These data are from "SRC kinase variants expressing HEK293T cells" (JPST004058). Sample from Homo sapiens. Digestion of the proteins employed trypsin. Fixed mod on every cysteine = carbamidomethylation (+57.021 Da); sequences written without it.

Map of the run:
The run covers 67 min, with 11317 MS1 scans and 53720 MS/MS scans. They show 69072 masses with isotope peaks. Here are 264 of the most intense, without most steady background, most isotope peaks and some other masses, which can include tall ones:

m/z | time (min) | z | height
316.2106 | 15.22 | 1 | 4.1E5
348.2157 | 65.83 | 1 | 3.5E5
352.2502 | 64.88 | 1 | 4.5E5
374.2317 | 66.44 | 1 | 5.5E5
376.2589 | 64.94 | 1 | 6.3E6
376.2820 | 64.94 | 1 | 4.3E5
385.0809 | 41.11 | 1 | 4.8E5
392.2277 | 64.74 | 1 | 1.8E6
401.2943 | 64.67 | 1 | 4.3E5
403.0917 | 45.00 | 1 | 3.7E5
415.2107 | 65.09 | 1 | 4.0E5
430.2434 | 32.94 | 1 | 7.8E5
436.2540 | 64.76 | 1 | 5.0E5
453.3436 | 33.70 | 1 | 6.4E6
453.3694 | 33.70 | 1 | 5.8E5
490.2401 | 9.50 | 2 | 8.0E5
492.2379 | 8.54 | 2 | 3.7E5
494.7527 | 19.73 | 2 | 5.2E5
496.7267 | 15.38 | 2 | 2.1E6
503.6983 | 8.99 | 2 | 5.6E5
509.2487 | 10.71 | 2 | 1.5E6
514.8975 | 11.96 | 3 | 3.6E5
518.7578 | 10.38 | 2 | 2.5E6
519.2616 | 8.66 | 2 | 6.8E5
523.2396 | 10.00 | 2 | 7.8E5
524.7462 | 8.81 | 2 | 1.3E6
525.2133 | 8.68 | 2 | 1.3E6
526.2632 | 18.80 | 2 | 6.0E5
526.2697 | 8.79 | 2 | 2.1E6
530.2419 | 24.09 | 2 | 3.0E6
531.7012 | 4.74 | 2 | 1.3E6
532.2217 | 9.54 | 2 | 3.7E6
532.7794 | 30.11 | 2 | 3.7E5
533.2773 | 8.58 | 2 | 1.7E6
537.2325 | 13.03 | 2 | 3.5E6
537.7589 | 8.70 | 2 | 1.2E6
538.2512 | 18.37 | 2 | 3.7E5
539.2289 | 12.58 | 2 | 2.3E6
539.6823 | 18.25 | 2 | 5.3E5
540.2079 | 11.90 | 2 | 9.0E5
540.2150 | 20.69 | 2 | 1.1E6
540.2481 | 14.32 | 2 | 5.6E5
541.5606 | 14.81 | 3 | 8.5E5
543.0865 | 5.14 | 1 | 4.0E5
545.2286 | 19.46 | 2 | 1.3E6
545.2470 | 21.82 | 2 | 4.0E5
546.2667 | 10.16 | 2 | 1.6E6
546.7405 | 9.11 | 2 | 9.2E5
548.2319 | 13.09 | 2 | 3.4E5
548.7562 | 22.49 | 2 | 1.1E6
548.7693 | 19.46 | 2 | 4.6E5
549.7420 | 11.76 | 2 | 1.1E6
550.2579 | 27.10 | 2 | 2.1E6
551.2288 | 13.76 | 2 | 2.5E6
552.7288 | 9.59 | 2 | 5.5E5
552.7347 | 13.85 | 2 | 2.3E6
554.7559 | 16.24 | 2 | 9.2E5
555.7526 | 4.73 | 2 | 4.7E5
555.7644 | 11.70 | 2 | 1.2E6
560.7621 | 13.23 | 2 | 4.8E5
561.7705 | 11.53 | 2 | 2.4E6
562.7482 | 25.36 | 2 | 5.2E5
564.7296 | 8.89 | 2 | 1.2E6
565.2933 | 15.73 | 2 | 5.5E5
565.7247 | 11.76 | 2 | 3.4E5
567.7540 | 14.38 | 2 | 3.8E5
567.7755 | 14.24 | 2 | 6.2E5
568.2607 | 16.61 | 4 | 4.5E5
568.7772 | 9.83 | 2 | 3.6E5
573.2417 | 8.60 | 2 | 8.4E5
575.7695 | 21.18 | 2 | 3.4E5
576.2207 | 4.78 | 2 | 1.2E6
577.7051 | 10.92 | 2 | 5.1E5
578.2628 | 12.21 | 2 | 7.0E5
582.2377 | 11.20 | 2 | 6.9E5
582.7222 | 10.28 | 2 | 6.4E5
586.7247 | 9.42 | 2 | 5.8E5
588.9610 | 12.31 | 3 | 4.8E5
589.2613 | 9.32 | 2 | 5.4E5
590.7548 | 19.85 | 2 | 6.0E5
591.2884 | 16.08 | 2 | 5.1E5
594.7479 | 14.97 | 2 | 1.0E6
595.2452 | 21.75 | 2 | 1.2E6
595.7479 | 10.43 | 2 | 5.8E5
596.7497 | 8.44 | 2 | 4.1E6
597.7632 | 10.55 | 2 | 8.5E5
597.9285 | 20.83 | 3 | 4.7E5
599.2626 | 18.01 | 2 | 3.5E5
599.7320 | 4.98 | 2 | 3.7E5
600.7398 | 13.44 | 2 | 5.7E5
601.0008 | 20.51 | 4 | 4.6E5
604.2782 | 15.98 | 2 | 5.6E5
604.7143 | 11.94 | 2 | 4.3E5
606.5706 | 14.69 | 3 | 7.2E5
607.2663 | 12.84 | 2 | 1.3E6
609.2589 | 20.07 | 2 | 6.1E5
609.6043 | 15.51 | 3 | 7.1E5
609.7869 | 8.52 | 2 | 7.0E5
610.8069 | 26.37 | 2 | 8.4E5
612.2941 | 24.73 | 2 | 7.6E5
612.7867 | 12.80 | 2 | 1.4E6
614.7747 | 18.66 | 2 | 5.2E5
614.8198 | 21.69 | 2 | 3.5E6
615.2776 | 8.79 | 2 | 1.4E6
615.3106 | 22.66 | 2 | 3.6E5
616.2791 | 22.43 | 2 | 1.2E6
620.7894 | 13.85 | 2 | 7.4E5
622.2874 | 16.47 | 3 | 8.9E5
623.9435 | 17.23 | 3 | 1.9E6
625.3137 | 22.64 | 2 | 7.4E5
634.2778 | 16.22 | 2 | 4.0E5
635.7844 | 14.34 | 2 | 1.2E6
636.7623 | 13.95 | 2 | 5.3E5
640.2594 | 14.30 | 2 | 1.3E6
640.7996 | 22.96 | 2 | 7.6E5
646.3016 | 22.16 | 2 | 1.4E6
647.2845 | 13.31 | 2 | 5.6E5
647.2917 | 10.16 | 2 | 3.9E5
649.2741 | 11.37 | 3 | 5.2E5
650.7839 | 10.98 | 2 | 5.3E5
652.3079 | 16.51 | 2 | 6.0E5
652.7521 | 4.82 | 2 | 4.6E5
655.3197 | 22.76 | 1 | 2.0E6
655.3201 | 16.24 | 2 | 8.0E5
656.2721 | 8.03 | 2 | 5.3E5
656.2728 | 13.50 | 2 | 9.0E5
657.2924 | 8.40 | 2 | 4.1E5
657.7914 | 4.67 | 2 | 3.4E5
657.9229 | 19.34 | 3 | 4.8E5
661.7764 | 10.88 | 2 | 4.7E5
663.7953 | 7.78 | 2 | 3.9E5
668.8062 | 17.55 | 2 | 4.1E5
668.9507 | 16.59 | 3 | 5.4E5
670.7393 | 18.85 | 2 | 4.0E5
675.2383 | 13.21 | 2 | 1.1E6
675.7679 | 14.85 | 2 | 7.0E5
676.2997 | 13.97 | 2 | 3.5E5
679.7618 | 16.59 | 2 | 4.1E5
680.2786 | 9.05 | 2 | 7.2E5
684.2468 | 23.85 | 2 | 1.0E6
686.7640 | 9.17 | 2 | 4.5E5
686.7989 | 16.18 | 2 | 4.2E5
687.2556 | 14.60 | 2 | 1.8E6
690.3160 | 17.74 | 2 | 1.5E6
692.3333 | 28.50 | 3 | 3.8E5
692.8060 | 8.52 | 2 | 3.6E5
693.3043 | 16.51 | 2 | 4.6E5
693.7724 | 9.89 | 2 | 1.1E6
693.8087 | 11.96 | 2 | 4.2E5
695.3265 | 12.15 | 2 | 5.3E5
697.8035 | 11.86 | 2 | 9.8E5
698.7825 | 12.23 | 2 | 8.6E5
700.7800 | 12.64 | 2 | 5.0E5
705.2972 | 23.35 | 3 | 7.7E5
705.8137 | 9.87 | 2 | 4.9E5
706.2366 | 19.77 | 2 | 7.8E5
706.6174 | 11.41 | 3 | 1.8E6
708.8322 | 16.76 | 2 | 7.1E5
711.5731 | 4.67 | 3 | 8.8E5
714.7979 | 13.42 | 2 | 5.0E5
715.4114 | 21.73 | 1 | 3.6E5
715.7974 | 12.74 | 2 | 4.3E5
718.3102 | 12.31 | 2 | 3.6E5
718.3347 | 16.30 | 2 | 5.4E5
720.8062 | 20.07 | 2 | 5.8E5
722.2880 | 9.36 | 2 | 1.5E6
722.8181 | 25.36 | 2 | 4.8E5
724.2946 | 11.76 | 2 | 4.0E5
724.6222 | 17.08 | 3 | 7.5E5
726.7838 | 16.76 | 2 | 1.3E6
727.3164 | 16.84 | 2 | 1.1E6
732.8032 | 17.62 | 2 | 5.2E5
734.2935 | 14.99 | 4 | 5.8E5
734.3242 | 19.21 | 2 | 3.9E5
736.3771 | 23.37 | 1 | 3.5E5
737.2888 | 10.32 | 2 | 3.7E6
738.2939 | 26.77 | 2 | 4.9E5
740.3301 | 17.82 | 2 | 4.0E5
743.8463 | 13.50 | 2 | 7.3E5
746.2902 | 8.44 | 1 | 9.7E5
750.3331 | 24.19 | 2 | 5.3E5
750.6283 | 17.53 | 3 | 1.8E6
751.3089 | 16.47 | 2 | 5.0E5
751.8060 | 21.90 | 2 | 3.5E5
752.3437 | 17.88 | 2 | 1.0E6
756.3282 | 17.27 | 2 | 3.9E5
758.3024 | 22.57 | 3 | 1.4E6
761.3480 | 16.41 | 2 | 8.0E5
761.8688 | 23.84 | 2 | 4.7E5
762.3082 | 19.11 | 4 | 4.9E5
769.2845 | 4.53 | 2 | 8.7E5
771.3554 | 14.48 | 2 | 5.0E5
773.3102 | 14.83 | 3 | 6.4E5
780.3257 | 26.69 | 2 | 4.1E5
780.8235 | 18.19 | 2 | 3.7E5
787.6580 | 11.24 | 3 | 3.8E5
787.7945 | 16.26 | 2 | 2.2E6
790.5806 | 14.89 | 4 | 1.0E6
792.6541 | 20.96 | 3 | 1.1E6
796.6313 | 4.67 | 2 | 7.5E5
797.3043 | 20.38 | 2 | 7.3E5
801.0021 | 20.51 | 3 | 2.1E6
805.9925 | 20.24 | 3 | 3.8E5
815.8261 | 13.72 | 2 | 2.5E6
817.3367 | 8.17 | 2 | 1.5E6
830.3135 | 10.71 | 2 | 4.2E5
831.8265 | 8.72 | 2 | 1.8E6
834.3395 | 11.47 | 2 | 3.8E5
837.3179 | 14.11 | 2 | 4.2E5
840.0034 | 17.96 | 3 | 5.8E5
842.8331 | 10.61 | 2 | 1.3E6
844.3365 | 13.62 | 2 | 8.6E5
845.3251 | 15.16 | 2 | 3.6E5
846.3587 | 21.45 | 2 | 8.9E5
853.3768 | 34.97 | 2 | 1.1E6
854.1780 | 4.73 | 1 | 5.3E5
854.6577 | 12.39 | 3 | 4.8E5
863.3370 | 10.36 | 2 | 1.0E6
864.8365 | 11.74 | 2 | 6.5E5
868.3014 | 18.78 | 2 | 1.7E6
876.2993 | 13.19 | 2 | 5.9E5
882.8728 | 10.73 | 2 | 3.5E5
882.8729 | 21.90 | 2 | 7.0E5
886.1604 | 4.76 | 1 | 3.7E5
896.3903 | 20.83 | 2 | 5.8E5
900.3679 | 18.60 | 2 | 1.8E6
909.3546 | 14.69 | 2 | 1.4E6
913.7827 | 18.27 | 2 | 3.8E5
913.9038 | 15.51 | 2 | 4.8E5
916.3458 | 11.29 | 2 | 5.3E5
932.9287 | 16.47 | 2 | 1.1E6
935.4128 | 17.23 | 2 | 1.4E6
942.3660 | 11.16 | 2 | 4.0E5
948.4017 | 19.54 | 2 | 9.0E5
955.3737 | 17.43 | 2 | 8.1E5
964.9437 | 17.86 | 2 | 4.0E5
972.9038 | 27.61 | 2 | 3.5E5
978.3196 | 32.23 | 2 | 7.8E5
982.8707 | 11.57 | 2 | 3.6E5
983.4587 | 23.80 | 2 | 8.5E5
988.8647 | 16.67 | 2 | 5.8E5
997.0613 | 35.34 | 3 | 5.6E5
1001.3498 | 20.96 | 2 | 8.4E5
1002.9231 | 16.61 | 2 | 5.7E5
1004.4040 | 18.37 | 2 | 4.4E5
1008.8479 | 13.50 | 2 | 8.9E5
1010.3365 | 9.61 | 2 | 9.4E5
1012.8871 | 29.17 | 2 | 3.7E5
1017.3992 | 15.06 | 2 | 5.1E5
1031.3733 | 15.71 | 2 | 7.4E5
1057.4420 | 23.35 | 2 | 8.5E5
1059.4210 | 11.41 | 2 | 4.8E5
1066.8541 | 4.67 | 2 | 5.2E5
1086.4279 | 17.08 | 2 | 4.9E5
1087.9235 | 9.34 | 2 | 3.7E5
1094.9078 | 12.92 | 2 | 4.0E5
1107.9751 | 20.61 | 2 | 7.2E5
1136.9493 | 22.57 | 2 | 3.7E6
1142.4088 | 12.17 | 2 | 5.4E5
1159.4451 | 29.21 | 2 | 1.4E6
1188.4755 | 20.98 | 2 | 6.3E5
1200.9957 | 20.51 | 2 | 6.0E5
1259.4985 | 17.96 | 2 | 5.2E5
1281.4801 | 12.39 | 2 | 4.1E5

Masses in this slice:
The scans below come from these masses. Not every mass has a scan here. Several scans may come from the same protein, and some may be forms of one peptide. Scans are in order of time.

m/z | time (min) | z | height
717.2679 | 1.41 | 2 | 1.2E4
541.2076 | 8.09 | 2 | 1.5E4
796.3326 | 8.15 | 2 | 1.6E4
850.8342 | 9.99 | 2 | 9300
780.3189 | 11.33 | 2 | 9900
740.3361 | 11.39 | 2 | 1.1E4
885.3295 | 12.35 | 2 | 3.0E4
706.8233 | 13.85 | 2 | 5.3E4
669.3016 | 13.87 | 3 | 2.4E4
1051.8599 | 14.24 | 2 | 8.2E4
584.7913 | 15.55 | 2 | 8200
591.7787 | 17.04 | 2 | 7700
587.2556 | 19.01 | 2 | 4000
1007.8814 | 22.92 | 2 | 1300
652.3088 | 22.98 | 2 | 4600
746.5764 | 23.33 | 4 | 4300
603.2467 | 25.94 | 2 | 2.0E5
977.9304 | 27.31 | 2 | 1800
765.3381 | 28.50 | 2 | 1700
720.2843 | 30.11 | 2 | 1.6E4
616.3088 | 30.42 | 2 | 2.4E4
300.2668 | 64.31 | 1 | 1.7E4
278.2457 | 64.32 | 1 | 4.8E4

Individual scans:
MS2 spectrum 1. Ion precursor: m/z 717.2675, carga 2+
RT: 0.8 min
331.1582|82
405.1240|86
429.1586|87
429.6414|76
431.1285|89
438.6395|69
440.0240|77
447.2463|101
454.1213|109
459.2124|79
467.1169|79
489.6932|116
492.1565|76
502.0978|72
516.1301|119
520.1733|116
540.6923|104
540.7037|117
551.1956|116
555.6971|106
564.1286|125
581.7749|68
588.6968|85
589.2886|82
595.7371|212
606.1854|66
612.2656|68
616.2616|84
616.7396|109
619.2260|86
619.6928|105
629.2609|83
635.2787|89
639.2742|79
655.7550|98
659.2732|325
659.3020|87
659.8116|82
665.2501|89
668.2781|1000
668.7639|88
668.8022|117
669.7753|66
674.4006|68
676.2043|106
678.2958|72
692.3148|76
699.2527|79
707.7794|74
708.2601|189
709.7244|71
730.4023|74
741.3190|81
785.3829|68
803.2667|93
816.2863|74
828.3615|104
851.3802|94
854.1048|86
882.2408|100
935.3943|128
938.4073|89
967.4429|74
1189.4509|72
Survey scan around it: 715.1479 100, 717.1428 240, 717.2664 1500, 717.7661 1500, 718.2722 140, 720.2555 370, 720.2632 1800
Peak annotations:
ion	m/z
b3	331.1582
b5	459.2124
b12-H3PO4	1189.4509
precursor-H3PO4++	668.2781
precursor-H2O++	708.2601
int(DS[Phospho]PS)	467.1169
Call: KSDGACDS[Phospho]PSSDK
Posterior probability: 0.50
Close rivals: KSDGACDSPS[Phospho]SDK (0.15); KSDGACDSPSS[Phospho]DK (0.15); KS[Phospho]DGACDSPSSDK (0.05)

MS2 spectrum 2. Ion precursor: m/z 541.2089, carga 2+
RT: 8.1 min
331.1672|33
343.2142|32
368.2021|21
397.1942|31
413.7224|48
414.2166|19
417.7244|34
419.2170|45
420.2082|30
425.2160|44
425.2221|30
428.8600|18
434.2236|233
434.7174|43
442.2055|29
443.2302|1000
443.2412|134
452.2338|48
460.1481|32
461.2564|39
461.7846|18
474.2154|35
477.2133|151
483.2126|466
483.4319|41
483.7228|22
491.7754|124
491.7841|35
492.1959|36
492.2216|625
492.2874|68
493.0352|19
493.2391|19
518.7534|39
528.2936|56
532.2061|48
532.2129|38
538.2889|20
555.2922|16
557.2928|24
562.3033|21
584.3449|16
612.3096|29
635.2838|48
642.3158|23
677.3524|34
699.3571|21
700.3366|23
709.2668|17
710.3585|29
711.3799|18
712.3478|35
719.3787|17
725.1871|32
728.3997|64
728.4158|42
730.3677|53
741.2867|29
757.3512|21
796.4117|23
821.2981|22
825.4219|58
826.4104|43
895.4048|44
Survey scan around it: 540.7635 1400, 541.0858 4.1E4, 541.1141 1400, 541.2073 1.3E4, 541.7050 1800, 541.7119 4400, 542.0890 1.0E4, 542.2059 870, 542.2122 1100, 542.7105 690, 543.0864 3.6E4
Peak annotations: nothing assigned
Call: none found

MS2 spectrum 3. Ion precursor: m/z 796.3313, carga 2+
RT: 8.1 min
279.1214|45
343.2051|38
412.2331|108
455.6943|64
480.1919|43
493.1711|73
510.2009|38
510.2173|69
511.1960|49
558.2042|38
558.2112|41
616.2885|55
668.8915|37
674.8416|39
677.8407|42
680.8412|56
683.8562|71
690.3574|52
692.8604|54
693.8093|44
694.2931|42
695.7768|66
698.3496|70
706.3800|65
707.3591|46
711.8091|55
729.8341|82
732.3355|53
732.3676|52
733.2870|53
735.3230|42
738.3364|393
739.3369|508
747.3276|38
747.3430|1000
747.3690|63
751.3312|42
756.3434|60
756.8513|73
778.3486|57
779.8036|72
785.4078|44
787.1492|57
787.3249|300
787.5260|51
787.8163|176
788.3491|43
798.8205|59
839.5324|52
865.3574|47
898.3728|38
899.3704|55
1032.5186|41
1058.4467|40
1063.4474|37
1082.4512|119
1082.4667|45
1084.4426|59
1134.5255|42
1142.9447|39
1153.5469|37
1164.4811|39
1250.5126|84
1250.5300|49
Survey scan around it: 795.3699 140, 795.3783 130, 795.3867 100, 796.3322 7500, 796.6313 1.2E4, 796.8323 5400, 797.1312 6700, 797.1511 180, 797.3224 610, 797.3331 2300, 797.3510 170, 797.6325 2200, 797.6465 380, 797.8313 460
Peak annotations:
ion	m/z
y8	898.3728
y10	1082.4512
b3	343.2051
b4	510.2009
b6	694.2931
b8	865.3574
y4-H2O	480.1919
b4-H3PO4	412.2331
b4-NH3	493.1711
b11-NH3	1164.4811
b12-H3PO4	1250.5126
precursor-H3PO4++	747.3430
precursor-H2O++	787.3249
precursor-NH3++	787.8163
Call: VRSS[Phospho]PSGNTQSS[Phospho]PK
Posterior probability: 0.45
Close rivals: VRSS[Phospho]PSGNTQS[Phospho]SPK (0.25); VRS[Phospho]SPSGNTQSS[Phospho]PK (0.05); VRSS[Phospho]PSGNT[Phospho]QSSPK (0.05)

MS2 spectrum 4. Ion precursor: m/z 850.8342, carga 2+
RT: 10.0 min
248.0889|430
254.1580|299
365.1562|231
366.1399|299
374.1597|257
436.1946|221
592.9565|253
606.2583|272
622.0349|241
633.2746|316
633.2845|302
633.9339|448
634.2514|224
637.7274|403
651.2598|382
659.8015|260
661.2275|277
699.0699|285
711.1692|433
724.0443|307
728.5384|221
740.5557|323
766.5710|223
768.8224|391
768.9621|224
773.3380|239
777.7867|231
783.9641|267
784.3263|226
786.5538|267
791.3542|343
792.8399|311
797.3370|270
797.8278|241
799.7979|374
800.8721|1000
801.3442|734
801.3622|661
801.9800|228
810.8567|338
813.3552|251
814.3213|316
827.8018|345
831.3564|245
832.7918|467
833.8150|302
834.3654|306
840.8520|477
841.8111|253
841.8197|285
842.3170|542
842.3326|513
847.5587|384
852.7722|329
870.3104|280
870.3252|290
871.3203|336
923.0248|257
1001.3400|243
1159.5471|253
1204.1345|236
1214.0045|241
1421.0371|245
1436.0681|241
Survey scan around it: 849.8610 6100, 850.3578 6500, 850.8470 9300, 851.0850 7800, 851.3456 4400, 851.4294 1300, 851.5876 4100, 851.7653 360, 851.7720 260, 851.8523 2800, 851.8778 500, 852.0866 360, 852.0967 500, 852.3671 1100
Peak annotations:
ion	m/z
y5	606.2583
y7	870.3104
b9	831.3564
y15-H2O++	777.7867
b9-H2O	813.3552
b9-NH3	814.3213
precursor-H2O++	841.8197
precursor-NH3++	842.3170
Call: QGGSASQSQPS[Phospho]PCDSK
Posterior probability: 0.55

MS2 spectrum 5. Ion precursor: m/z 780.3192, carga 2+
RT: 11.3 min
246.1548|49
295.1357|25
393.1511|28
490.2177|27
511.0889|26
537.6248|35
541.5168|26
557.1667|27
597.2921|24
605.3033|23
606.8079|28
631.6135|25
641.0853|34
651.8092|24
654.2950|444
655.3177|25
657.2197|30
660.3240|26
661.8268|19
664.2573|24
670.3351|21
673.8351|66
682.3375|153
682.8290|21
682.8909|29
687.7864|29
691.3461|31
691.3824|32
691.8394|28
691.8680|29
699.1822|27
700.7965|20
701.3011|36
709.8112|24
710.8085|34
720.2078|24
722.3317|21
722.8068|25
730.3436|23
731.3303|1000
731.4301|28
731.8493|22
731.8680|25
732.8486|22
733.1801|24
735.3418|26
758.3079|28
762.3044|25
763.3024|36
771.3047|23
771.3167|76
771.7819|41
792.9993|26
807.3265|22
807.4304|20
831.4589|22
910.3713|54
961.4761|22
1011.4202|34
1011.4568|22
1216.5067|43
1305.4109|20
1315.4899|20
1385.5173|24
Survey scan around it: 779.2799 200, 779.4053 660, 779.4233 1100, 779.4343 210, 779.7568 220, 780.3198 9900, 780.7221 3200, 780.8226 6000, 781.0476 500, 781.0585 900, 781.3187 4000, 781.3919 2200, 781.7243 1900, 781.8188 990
Peak annotations:
ion	m/z
y2	246.1548
y4	490.2177
y5	657.2197
y7	910.3713
y8	1011.4202
y11++	654.2950
b12	1385.5173
y11-H3PO4++	605.3033
b11-H3PO4	1216.5067
precursor-H3PO4++	731.3303
precursor-H2O++	771.3167
Call: AT[Phospho]PAQTPRS[Phospho]EDAR
Posterior probability: 0.98

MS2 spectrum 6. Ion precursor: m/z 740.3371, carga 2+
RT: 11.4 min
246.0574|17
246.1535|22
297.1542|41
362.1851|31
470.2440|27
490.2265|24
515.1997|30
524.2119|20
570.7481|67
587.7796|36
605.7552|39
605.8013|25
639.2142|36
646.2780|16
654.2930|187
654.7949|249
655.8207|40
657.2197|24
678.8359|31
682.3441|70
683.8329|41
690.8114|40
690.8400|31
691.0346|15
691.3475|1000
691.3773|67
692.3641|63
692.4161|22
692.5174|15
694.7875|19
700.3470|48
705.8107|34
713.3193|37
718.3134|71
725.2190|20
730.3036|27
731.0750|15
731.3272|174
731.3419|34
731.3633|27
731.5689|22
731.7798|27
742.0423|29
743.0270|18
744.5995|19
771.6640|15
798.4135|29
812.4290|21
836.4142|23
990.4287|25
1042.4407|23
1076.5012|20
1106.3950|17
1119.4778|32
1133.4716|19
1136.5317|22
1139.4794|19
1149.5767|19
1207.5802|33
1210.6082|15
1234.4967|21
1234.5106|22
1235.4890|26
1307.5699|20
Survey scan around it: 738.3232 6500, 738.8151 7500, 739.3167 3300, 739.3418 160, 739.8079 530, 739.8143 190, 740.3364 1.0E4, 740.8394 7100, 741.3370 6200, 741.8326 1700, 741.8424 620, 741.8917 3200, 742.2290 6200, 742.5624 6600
Relative to scan 5, the neutral mass is about 79.96 Da lighter. The peaks in common include scan 5's y2, y4, y5 and y11++.
Peak annotations:
ion	m/z
y2	246.1535
y4	490.2265
y5	657.2197
y9	1139.4794
y10++	605.7552
y11	1307.5699
y11++	654.2930
b9	990.4287
b10	1119.4778
b11	1234.5106
y5-H2O	639.2142
y12-H3PO4++	655.8207
b11-H3PO4	1136.5317
b12-H3PO4	1207.5802
precursor-H3PO4++	691.3475
precursor-H2O++	731.3272
int(PAQ)	297.1542
y11++ isotope	654.7949
Call: ATPAQTPRS[Phospho]EDAR
Posterior probability: 0.85
Close rivals: ATPAQT[Phospho]PRSEDAR (0.10)

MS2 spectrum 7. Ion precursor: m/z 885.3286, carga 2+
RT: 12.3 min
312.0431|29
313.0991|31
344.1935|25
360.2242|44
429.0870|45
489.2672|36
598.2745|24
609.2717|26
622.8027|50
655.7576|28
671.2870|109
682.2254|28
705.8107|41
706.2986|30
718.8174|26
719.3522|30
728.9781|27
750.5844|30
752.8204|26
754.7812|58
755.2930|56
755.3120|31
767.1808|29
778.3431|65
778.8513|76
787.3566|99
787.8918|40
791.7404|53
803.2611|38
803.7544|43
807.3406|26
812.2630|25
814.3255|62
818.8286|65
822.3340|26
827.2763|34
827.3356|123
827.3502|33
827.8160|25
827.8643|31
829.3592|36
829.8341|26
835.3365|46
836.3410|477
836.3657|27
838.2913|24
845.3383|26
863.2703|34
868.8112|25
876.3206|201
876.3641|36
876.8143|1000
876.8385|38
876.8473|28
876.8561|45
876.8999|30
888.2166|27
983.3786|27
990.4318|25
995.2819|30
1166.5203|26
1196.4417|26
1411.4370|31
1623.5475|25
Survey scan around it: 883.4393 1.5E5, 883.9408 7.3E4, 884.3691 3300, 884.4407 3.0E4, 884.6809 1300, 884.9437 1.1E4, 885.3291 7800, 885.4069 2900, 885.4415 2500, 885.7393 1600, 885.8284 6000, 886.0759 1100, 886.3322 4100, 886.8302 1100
Peak annotations:
ion	m/z
y3	360.2242
y4	489.2672
y6	719.3522
y11++	671.2870
y12++	754.7812
b3	429.0870
b5	682.2254
b13	1623.5475
b13++	812.2630
y8-H2O	983.3786
y9-H3PO4	990.4318
y12-H3PO4++	705.8107
b7-H3PO4	838.2913
b13-H2O++	803.2611
b13-NH3++	803.7544
precursor-H3PO4++	836.3410
precursor-H2O++	876.3206
precursor-NH3++	876.8143
Call: CTS[Phospho]PRSS[Phospho]DTEENVK
Posterior probability: 0.60
Close rivals: CTS[Phospho]PRS[Phospho]SDTEENVK (0.35)

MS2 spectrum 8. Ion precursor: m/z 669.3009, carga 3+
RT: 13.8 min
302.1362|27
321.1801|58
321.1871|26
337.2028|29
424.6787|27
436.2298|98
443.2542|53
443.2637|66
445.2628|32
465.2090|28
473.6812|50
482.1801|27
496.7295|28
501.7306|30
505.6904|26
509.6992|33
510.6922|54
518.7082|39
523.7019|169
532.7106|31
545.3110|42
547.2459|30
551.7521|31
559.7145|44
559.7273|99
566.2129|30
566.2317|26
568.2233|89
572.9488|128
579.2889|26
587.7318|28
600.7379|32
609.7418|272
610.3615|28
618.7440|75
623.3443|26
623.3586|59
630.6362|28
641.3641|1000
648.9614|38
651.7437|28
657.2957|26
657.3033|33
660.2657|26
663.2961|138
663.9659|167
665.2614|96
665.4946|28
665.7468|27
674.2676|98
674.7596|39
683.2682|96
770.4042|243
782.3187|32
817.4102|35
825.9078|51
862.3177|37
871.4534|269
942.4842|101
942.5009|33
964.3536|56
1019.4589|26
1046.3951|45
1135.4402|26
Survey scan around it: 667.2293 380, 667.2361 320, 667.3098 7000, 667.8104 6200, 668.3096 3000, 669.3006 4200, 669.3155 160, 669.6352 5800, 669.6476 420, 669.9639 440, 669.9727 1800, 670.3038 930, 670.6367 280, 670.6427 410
Peak annotations:
ion	m/z
y4	443.2637
y6	641.3641
y6++	321.1871
y7	770.4042
y8	871.4534
y8++	436.2298
y9	942.4842
y16++	825.9078
b8	862.3177
b9++	482.1801
b10++	532.7106
b11	1135.4402
b11++	568.2233
b12++	618.7440
b13++	683.2682
b15++	782.3187
y6-H2O	623.3443
y16-NH3++	817.4102
b10-H2O	1046.3951
b10-H2O++	523.7019
b11-NH3++	559.7145
b12-H2O++	609.7418
b13-H2O++	674.2676
b13-NH3++	674.7596
precursor-H2O+++	663.2961
int(ATE)	302.1362
Call: SST[Phospho]PSHGQTTATEPTPAQK
Posterior probability: 0.40
Close rivals: SS[Phospho]TPSHGQTTATEPTPAQK (0.25); S[Phospho]STPSHGQTTATEPTPAQK (0.20)

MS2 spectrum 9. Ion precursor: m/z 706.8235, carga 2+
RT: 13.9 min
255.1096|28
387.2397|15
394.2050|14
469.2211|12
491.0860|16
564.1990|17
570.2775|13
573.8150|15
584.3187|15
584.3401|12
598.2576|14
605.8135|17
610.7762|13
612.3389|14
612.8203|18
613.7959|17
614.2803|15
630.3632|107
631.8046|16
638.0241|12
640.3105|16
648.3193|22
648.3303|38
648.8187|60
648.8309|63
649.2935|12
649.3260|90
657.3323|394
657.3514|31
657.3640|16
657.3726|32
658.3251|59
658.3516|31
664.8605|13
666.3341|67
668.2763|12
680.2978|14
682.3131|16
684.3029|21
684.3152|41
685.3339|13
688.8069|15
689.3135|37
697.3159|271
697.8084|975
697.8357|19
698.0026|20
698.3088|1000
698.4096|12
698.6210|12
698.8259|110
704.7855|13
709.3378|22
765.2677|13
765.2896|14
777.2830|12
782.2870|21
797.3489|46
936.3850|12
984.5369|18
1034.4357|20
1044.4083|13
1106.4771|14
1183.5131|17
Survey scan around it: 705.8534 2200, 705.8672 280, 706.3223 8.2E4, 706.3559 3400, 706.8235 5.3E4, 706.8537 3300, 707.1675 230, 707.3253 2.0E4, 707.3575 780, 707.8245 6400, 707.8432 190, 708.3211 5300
Peak annotations: nothing assigned
Call: unassigned

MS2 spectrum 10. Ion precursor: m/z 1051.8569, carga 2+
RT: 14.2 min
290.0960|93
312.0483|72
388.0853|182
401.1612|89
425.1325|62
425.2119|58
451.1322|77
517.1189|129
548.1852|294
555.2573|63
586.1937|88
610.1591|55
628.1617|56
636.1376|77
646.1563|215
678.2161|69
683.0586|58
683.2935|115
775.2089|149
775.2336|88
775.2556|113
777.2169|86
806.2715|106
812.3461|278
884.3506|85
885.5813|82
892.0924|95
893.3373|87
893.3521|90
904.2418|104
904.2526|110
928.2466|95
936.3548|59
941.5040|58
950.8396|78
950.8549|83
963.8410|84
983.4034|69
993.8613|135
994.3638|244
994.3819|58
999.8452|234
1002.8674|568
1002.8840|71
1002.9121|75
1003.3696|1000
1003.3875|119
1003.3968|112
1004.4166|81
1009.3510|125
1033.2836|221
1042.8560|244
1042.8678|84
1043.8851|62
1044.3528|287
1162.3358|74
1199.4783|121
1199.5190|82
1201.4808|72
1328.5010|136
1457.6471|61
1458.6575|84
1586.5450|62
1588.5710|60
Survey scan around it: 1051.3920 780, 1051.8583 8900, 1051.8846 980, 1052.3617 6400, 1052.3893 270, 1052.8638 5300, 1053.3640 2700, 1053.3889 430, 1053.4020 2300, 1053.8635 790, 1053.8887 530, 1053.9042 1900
Peak annotations:
ion	m/z
y4	517.1189
y5	646.1563
y6	775.2089
y7	904.2418
y8	1033.2836
y9	1162.3358
b4	425.2119
b6	683.2935
b7	812.3461
b10	1199.4783
b11	1328.5010
y3-H3PO4	290.0960
y5-H3PO4	548.1852
y5-H2O	628.1617
y7-H3PO4	806.2715
precursor-H3PO4++	1002.8674
precursor-H2O++	1042.8560
precursor-H3PO4++ isotope	1003.3696
Call: SHVTEEEEEEEEEESDS[Phospho]
Posterior probability: 0.85
Close rivals: SHVTEEEEEEEEEES[Phospho]DS (0.15)

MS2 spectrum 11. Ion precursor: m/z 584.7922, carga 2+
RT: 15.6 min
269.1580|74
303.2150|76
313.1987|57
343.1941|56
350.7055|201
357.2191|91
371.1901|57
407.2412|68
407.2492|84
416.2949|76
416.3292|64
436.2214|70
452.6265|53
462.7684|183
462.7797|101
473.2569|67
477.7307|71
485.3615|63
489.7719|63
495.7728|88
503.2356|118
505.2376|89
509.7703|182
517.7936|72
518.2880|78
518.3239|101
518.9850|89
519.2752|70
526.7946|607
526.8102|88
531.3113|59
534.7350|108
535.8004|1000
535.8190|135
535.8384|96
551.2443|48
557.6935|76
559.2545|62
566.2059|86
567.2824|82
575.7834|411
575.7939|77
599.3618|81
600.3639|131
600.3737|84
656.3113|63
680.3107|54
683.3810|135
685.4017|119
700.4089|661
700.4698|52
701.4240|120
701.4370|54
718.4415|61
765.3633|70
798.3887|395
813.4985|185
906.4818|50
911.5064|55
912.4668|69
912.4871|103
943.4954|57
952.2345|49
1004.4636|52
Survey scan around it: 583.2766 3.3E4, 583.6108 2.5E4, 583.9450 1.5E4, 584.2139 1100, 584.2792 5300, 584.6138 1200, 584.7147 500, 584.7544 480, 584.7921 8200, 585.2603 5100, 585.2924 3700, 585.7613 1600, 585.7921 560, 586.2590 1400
Peak annotations:
ion	m/z
y2	303.2150
y3	416.2949
y6	798.3887
b3	371.1901
y5-H3PO4	599.3618
y5-NH3	680.3107
y6-H3PO4	700.4089
y6-H3PO4++	350.7055
y7-H3PO4	813.4985
y7-H3PO4++	407.2492
b8-H2O	1004.4636
a3	343.1941
precursor-H3PO4++	535.8004
precursor-H2O++	575.7834
Call: EQLTNS[Phospho]IRK
Posterior probability: 0.98

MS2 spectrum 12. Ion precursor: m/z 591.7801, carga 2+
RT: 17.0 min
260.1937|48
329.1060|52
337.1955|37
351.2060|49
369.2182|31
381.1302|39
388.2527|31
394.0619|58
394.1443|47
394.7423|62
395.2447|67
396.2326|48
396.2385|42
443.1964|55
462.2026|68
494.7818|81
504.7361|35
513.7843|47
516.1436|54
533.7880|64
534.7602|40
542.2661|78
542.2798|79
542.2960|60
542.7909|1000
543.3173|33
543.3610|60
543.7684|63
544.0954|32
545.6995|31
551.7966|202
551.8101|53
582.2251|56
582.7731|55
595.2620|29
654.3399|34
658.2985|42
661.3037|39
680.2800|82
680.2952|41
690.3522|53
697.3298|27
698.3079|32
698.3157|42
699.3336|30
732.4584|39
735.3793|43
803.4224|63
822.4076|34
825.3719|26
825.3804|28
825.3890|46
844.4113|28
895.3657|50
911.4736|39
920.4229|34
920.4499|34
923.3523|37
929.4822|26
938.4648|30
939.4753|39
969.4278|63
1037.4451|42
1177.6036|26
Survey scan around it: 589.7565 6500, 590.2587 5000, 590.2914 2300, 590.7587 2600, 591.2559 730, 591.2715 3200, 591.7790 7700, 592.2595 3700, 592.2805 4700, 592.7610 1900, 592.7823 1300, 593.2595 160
Peak annotations: nothing assigned
Call: no peptide assigned

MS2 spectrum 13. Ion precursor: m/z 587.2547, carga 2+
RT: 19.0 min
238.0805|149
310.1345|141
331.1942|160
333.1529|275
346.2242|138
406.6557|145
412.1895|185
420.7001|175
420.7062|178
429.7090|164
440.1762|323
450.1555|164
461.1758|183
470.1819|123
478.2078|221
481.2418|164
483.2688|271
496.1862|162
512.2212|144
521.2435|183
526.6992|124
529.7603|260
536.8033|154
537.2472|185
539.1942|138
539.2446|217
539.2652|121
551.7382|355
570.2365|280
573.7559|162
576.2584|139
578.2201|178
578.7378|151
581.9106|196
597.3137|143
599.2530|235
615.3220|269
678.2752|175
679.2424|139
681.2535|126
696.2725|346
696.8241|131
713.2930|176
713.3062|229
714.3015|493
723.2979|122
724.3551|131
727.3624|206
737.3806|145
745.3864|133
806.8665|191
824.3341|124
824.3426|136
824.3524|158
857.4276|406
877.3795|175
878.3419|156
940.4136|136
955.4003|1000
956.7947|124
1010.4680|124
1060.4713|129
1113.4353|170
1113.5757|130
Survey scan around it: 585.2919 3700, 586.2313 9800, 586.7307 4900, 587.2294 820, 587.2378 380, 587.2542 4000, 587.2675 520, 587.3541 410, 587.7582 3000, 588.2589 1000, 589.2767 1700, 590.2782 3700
Peak annotations:
ion	m/z
y4	512.2212
y5	599.2530
y6	713.2930
y8	955.4003
y8++	478.2078
y9++	551.7382
b3	333.1529
y6-H3PO4	615.3220
y6-NH3	696.2725
y7-NH3	824.3341
y8-H3PO4	857.4276
precursor-NH3++	578.7378
Call: AFNQNSS[Phospho]LGR
Posterior probability: 0.90
Close rivals: AFNQNS[Phospho]SLGR (0.05)

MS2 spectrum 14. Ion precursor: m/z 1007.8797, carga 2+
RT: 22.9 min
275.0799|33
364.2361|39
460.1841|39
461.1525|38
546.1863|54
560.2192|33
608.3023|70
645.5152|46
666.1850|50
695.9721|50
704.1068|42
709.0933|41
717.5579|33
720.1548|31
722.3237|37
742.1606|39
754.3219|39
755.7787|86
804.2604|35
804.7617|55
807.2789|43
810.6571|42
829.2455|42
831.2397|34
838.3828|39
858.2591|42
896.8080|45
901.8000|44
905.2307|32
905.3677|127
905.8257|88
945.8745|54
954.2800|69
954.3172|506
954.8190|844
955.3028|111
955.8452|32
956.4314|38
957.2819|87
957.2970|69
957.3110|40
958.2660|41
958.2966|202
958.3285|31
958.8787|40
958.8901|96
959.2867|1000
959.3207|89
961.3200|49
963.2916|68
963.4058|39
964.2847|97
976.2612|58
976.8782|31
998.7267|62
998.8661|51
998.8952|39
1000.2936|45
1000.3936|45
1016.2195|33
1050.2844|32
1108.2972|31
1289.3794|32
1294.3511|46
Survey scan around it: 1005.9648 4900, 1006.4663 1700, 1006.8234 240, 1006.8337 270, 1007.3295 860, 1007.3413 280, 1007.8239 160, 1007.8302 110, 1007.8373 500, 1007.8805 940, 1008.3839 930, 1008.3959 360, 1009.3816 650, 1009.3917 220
Peak annotations:
ion	m/z
y8	1050.2844
y10	1294.3511
b3	364.2361
b5	608.3023
precursor-H3PO4++	958.8901
precursor-H2O++	998.8661
Call: LLHEDLDES[Phospho]DDDM[Oxidation]DEK
Posterior probability: 0.90

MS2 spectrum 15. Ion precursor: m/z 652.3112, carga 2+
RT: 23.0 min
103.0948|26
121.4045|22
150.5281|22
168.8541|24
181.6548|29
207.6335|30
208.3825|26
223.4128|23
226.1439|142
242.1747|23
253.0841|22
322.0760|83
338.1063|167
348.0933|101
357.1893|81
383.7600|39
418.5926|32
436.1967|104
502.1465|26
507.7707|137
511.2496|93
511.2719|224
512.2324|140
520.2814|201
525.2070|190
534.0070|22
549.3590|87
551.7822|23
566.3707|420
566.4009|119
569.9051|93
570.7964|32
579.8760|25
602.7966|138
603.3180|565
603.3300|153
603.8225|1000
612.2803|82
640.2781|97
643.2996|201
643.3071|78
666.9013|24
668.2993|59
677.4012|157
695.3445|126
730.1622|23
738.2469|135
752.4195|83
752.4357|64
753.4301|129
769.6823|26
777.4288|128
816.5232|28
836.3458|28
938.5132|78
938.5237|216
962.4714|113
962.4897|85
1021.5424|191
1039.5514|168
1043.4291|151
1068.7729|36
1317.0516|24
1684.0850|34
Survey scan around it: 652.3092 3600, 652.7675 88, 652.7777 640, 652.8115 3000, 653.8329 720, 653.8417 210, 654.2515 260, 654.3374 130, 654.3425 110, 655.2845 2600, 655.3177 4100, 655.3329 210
Peak annotations:
ion	m/z
y5	566.3707
y7	752.4357
y8	938.5132
y9	1039.5514
y9++	520.2814
b6	738.2469
y6-H2O	677.4012
y9-H2O	1021.5424
y9-H2O++	511.2719
b3-H2O	348.0933
b6-H3PO4	640.2781
b9-H3PO4	962.4714
b9-NH3	1043.4291
a3	338.1063
precursor-H3PO4++	603.3180
precursor-H2O++	643.2996
Call: S[Phospho]PTWGEPPKPK
Posterior probability: 0.99

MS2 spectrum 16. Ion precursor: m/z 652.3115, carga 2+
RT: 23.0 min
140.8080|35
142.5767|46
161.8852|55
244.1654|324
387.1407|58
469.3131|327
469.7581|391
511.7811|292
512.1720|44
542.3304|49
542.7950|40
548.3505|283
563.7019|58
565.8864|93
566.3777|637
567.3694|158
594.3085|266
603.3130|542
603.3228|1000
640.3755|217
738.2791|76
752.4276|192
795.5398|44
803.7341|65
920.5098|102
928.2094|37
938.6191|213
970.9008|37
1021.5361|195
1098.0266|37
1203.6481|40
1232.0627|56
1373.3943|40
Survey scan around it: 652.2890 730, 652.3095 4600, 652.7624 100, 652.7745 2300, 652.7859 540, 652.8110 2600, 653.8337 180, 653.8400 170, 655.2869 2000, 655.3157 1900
Peak annotations:
ion	m/z
y2	244.1654
y4	469.3131
y7	752.4276
y8++	469.7581
y8-H2O	920.5098
y9-H2O	1021.5361
precursor-H3PO4++	603.3228
Call: S[Phospho]PTWGEPPKPK
Posterior probability: 0.70
Close rivals: SPT[Phospho]WGEPPKPK (0.20)

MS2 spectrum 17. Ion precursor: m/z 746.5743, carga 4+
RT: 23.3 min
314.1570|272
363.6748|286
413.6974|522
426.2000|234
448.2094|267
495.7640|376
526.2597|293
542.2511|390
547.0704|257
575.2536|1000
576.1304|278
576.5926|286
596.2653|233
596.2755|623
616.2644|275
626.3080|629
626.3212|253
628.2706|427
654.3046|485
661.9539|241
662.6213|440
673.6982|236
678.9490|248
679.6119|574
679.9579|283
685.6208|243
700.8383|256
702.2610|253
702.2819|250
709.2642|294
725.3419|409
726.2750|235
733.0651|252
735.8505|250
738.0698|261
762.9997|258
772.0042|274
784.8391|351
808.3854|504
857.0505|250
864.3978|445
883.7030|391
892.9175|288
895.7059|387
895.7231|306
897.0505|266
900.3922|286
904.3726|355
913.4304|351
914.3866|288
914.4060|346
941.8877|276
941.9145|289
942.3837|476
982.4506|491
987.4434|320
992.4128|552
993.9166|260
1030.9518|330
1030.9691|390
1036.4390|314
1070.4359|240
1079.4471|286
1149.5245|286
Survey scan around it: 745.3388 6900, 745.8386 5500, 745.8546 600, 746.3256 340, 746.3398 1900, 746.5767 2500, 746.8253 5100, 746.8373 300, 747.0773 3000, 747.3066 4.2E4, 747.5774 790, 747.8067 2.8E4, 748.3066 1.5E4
Peak annotations:
ion	m/z
y5	626.3080
y9++	495.7640
y13++	700.8383
y17++	941.8877
y17+++	628.2706
y18++	992.4128
y18+++	661.9539
y20++	1079.4471
b7	654.3046
b8	725.3419
b10	913.4304
y16-H3PO4++	864.3978
y16-H2O++	904.3726
y17-H3PO4++	892.9175
y20-H2O++	1070.4359
b9-H2O	808.3854
b11-H2O	982.4506
int(PGAEA)	426.2000
y17++ isotope	942.3837
Call: VAEPGAEATSSTGEES[Phospho]GSEHPPAVPMHNK
Posterior probability: 0.80
Close rivals: VAEPGAEATSSTGEESGS[Phospho]EHPPAVPMHNK (0.05)

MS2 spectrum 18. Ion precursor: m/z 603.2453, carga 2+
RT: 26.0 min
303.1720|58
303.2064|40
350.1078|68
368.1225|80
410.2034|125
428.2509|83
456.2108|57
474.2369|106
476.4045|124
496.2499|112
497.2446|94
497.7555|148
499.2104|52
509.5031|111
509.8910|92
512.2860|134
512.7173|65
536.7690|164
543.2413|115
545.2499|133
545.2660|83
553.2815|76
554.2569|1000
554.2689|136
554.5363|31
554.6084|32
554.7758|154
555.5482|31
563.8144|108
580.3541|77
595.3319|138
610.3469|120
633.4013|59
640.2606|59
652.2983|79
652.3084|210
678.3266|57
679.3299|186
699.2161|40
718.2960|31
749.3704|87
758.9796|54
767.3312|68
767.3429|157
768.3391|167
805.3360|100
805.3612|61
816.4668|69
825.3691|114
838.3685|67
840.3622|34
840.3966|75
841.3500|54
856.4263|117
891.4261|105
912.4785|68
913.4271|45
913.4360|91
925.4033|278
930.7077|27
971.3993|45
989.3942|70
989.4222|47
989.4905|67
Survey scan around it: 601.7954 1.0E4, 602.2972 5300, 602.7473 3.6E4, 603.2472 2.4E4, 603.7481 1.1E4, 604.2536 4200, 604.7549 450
Peak annotations:
ion	m/z
y5	652.3084
y6	767.3312
y7	838.3685
y8	925.4033
b3	368.1225
b3-H2O	350.1078
b5-H3PO4	456.2108
b6-H3PO4	543.2413
b8-H3PO4	805.3360
precursor-H3PO4++	554.2569
Call: S[Phospho]ISADSFDQR
Posterior probability: 0.99

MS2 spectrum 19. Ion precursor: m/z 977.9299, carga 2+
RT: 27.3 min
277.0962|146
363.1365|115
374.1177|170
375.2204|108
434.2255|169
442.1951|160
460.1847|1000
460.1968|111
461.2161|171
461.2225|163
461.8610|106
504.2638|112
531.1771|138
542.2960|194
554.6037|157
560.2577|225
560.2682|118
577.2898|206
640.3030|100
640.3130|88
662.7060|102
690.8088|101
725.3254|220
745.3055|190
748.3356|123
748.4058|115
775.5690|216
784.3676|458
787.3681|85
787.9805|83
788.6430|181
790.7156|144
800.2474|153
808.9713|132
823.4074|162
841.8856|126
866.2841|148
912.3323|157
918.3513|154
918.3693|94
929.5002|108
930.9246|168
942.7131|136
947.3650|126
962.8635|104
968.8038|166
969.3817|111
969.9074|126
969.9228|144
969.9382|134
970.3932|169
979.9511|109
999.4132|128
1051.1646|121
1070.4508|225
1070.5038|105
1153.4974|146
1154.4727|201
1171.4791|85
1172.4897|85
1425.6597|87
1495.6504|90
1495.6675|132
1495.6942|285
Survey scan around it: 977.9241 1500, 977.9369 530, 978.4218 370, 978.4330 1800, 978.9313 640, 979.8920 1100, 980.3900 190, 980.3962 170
Peak annotations: nothing assigned
Call: unidentified

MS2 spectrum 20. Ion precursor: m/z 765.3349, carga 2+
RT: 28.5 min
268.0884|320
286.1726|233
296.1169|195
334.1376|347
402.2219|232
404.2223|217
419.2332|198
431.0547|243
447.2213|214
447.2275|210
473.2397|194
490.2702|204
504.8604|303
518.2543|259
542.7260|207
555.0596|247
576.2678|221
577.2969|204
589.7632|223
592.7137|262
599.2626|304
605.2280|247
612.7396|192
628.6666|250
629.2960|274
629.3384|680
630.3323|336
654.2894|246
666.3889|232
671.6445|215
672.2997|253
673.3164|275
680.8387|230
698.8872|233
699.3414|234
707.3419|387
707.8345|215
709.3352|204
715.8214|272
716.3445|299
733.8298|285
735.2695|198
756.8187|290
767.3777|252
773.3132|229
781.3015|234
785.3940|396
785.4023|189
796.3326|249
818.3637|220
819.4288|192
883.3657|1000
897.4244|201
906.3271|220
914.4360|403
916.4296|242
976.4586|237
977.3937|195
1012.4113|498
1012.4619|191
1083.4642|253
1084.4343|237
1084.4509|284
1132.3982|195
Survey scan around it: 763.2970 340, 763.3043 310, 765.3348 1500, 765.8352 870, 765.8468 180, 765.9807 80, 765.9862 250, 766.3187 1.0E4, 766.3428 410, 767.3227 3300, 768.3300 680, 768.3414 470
Peak annotations:
ion	m/z
y3	404.2223
y5	629.3384
y6	796.3326
y7	883.3657
y8	1012.4113
y11++	672.2997
b3	334.1376
b4	447.2213
b5	518.2543
y7-H3PO4	785.3940
y8-H3PO4	914.4360
y10-H2O++	589.7632
b6-H2O	629.2960
precursor-H3PO4++	716.3445
precursor-NH3++	756.8187
Call: EGFLAESS[Phospho]PQTQR
Posterior probability: 0.98

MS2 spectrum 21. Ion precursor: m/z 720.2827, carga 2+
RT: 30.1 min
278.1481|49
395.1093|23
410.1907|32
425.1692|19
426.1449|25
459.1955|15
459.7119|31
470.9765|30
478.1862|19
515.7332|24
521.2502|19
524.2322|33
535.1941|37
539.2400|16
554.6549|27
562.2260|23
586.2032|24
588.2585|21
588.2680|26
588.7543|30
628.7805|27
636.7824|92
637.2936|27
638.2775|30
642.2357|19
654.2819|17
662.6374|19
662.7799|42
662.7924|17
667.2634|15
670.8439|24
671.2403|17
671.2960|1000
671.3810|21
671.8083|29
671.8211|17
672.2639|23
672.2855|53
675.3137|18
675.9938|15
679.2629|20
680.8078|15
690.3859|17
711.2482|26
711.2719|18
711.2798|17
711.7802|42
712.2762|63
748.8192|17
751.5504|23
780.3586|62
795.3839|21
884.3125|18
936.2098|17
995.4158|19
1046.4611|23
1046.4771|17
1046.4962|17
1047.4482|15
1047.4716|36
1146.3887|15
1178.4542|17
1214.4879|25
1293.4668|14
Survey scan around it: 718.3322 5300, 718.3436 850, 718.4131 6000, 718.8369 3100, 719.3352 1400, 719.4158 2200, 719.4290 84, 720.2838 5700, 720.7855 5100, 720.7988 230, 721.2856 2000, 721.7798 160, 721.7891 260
Peak annotations:
ion	m/z
y2	278.1481
y6	780.3586
y8	1046.4611
y9++	588.2585
y10++	636.7824
b10	1293.4668
b4-H3PO4	425.1692
b5-H3PO4	562.2260
b6-H3PO4	675.3137
b7-H2O	884.3125
precursor-H3PO4++	671.2960
precursor-H2O++	711.2798
precursor-NH3++	711.7802
precursor-NH3++ isotope	712.2762
Call: S[Phospho]PEEHLEEMMK
Posterior probability: 0.99

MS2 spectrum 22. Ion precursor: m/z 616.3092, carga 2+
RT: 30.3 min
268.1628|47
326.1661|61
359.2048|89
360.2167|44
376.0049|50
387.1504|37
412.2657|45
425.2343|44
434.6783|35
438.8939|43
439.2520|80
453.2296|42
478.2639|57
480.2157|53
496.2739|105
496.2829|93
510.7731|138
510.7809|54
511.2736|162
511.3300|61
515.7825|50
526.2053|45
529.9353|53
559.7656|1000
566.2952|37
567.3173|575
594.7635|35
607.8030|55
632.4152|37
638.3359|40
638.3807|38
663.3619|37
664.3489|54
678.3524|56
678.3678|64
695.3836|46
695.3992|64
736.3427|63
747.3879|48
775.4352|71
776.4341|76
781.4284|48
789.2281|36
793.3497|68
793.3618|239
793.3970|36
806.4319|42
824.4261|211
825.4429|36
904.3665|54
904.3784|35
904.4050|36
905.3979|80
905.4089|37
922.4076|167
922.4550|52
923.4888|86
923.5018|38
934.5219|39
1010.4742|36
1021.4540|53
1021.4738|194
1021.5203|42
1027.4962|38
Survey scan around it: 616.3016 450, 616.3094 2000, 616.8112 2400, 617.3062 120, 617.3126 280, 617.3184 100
Peak annotations:
ion	m/z
y3	359.2048
y4	526.2053
y6	736.3427
y7	793.3618
y8	922.4076
y9	1021.4738
y10++	559.7656
b4	439.2520
b5	496.2739
y7-H3PO4	695.3836
y8-H3PO4	824.4261
y8-H2O	904.4050
y9-H3PO4	923.4888
y10-H3PO4++	510.7809
b5-H2O	478.2639
b8-H3PO4	775.4352
precursor-H3PO4++	567.3173
precursor-NH3++	607.8030
y8-H2O isotope	905.4089
Call: IPVEGPLS[Phospho]PSR
Posterior probability: 0.98

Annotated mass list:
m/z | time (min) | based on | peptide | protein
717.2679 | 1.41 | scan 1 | KSDGACDS[Phospho]PSSDK (site uncertain) | BAZ1B
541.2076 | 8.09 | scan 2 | not assigned | -
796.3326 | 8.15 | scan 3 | VRSS[Phospho]PSGNTQSS[Phospho]PK (site uncertain) | BCL9
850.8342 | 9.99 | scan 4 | QGGSASQSQPS[Phospho]PCDSK (uncertain) | BCL9, if the peptide is right
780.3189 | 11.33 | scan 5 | AT[Phospho]PAQTPRS[Phospho]EDAR | MCM4
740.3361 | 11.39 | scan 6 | ATPAQTPRS[Phospho]EDAR (site uncertain) | MCM4
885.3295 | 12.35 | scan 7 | CTS[Phospho]PRSS[Phospho]DTEENVK (site uncertain) | MYC
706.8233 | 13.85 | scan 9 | not assigned | -
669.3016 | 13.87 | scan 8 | SST[Phospho]PSHGQTTATEPTPAQK (site uncertain) | BCL9
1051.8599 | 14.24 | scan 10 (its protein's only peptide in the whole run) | SHVTEEEEEEEEEESDS[Phospho] (site uncertain) | SNAPC5 (rests on one peptide)
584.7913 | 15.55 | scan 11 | EQLTNS[Phospho]IRK | SSX2IP
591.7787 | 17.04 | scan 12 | not assigned | -
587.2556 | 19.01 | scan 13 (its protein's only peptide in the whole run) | AFNQNSS[Phospho]LGR (site uncertain) | ZNF8 (rests on one peptide)
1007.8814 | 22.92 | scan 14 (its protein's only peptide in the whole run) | LLHEDLDES[Phospho]DDDM[Oxidation]DEK | ASAP2 (rests on one peptide)
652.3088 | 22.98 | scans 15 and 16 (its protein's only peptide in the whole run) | S[Phospho]PTWGEPPKPK | TNRC6C (rests on one peptide)
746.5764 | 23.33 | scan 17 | VAEPGAEATSSTGEES[Phospho]GSEHPPAVPMHNK (site uncertain) | RRP1B
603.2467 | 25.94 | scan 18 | S[Phospho]ISADSFDQR | BCL9
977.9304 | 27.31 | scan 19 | not assigned | -
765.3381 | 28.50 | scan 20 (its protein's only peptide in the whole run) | EGFLAESS[Phospho]PQTQR | ANKS3 (rests on one peptide)
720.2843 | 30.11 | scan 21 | S[Phospho]PEEHLEEMMK | BAZ1B
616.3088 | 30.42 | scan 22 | IPVEGPLS[Phospho]PSR | BCL9
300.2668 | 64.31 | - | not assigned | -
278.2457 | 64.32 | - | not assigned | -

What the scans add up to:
- Scans 1 and 21: 2 peptides of Tyrosine-protein kinase BAZ1B (BAZ1B, Q9UIG0). These scans cover residues 151-163 and 361-371 of its 1483 residues.
- Scans 3, 8, 18 and 22: 4 peptides of B-cell CLL/lymphoma 9 protein (BCL9, O00512). These scans cover residues 8-21, 102-111, 153-171 and 680-690 of its 1426 residues. Scan 4 may belong here too.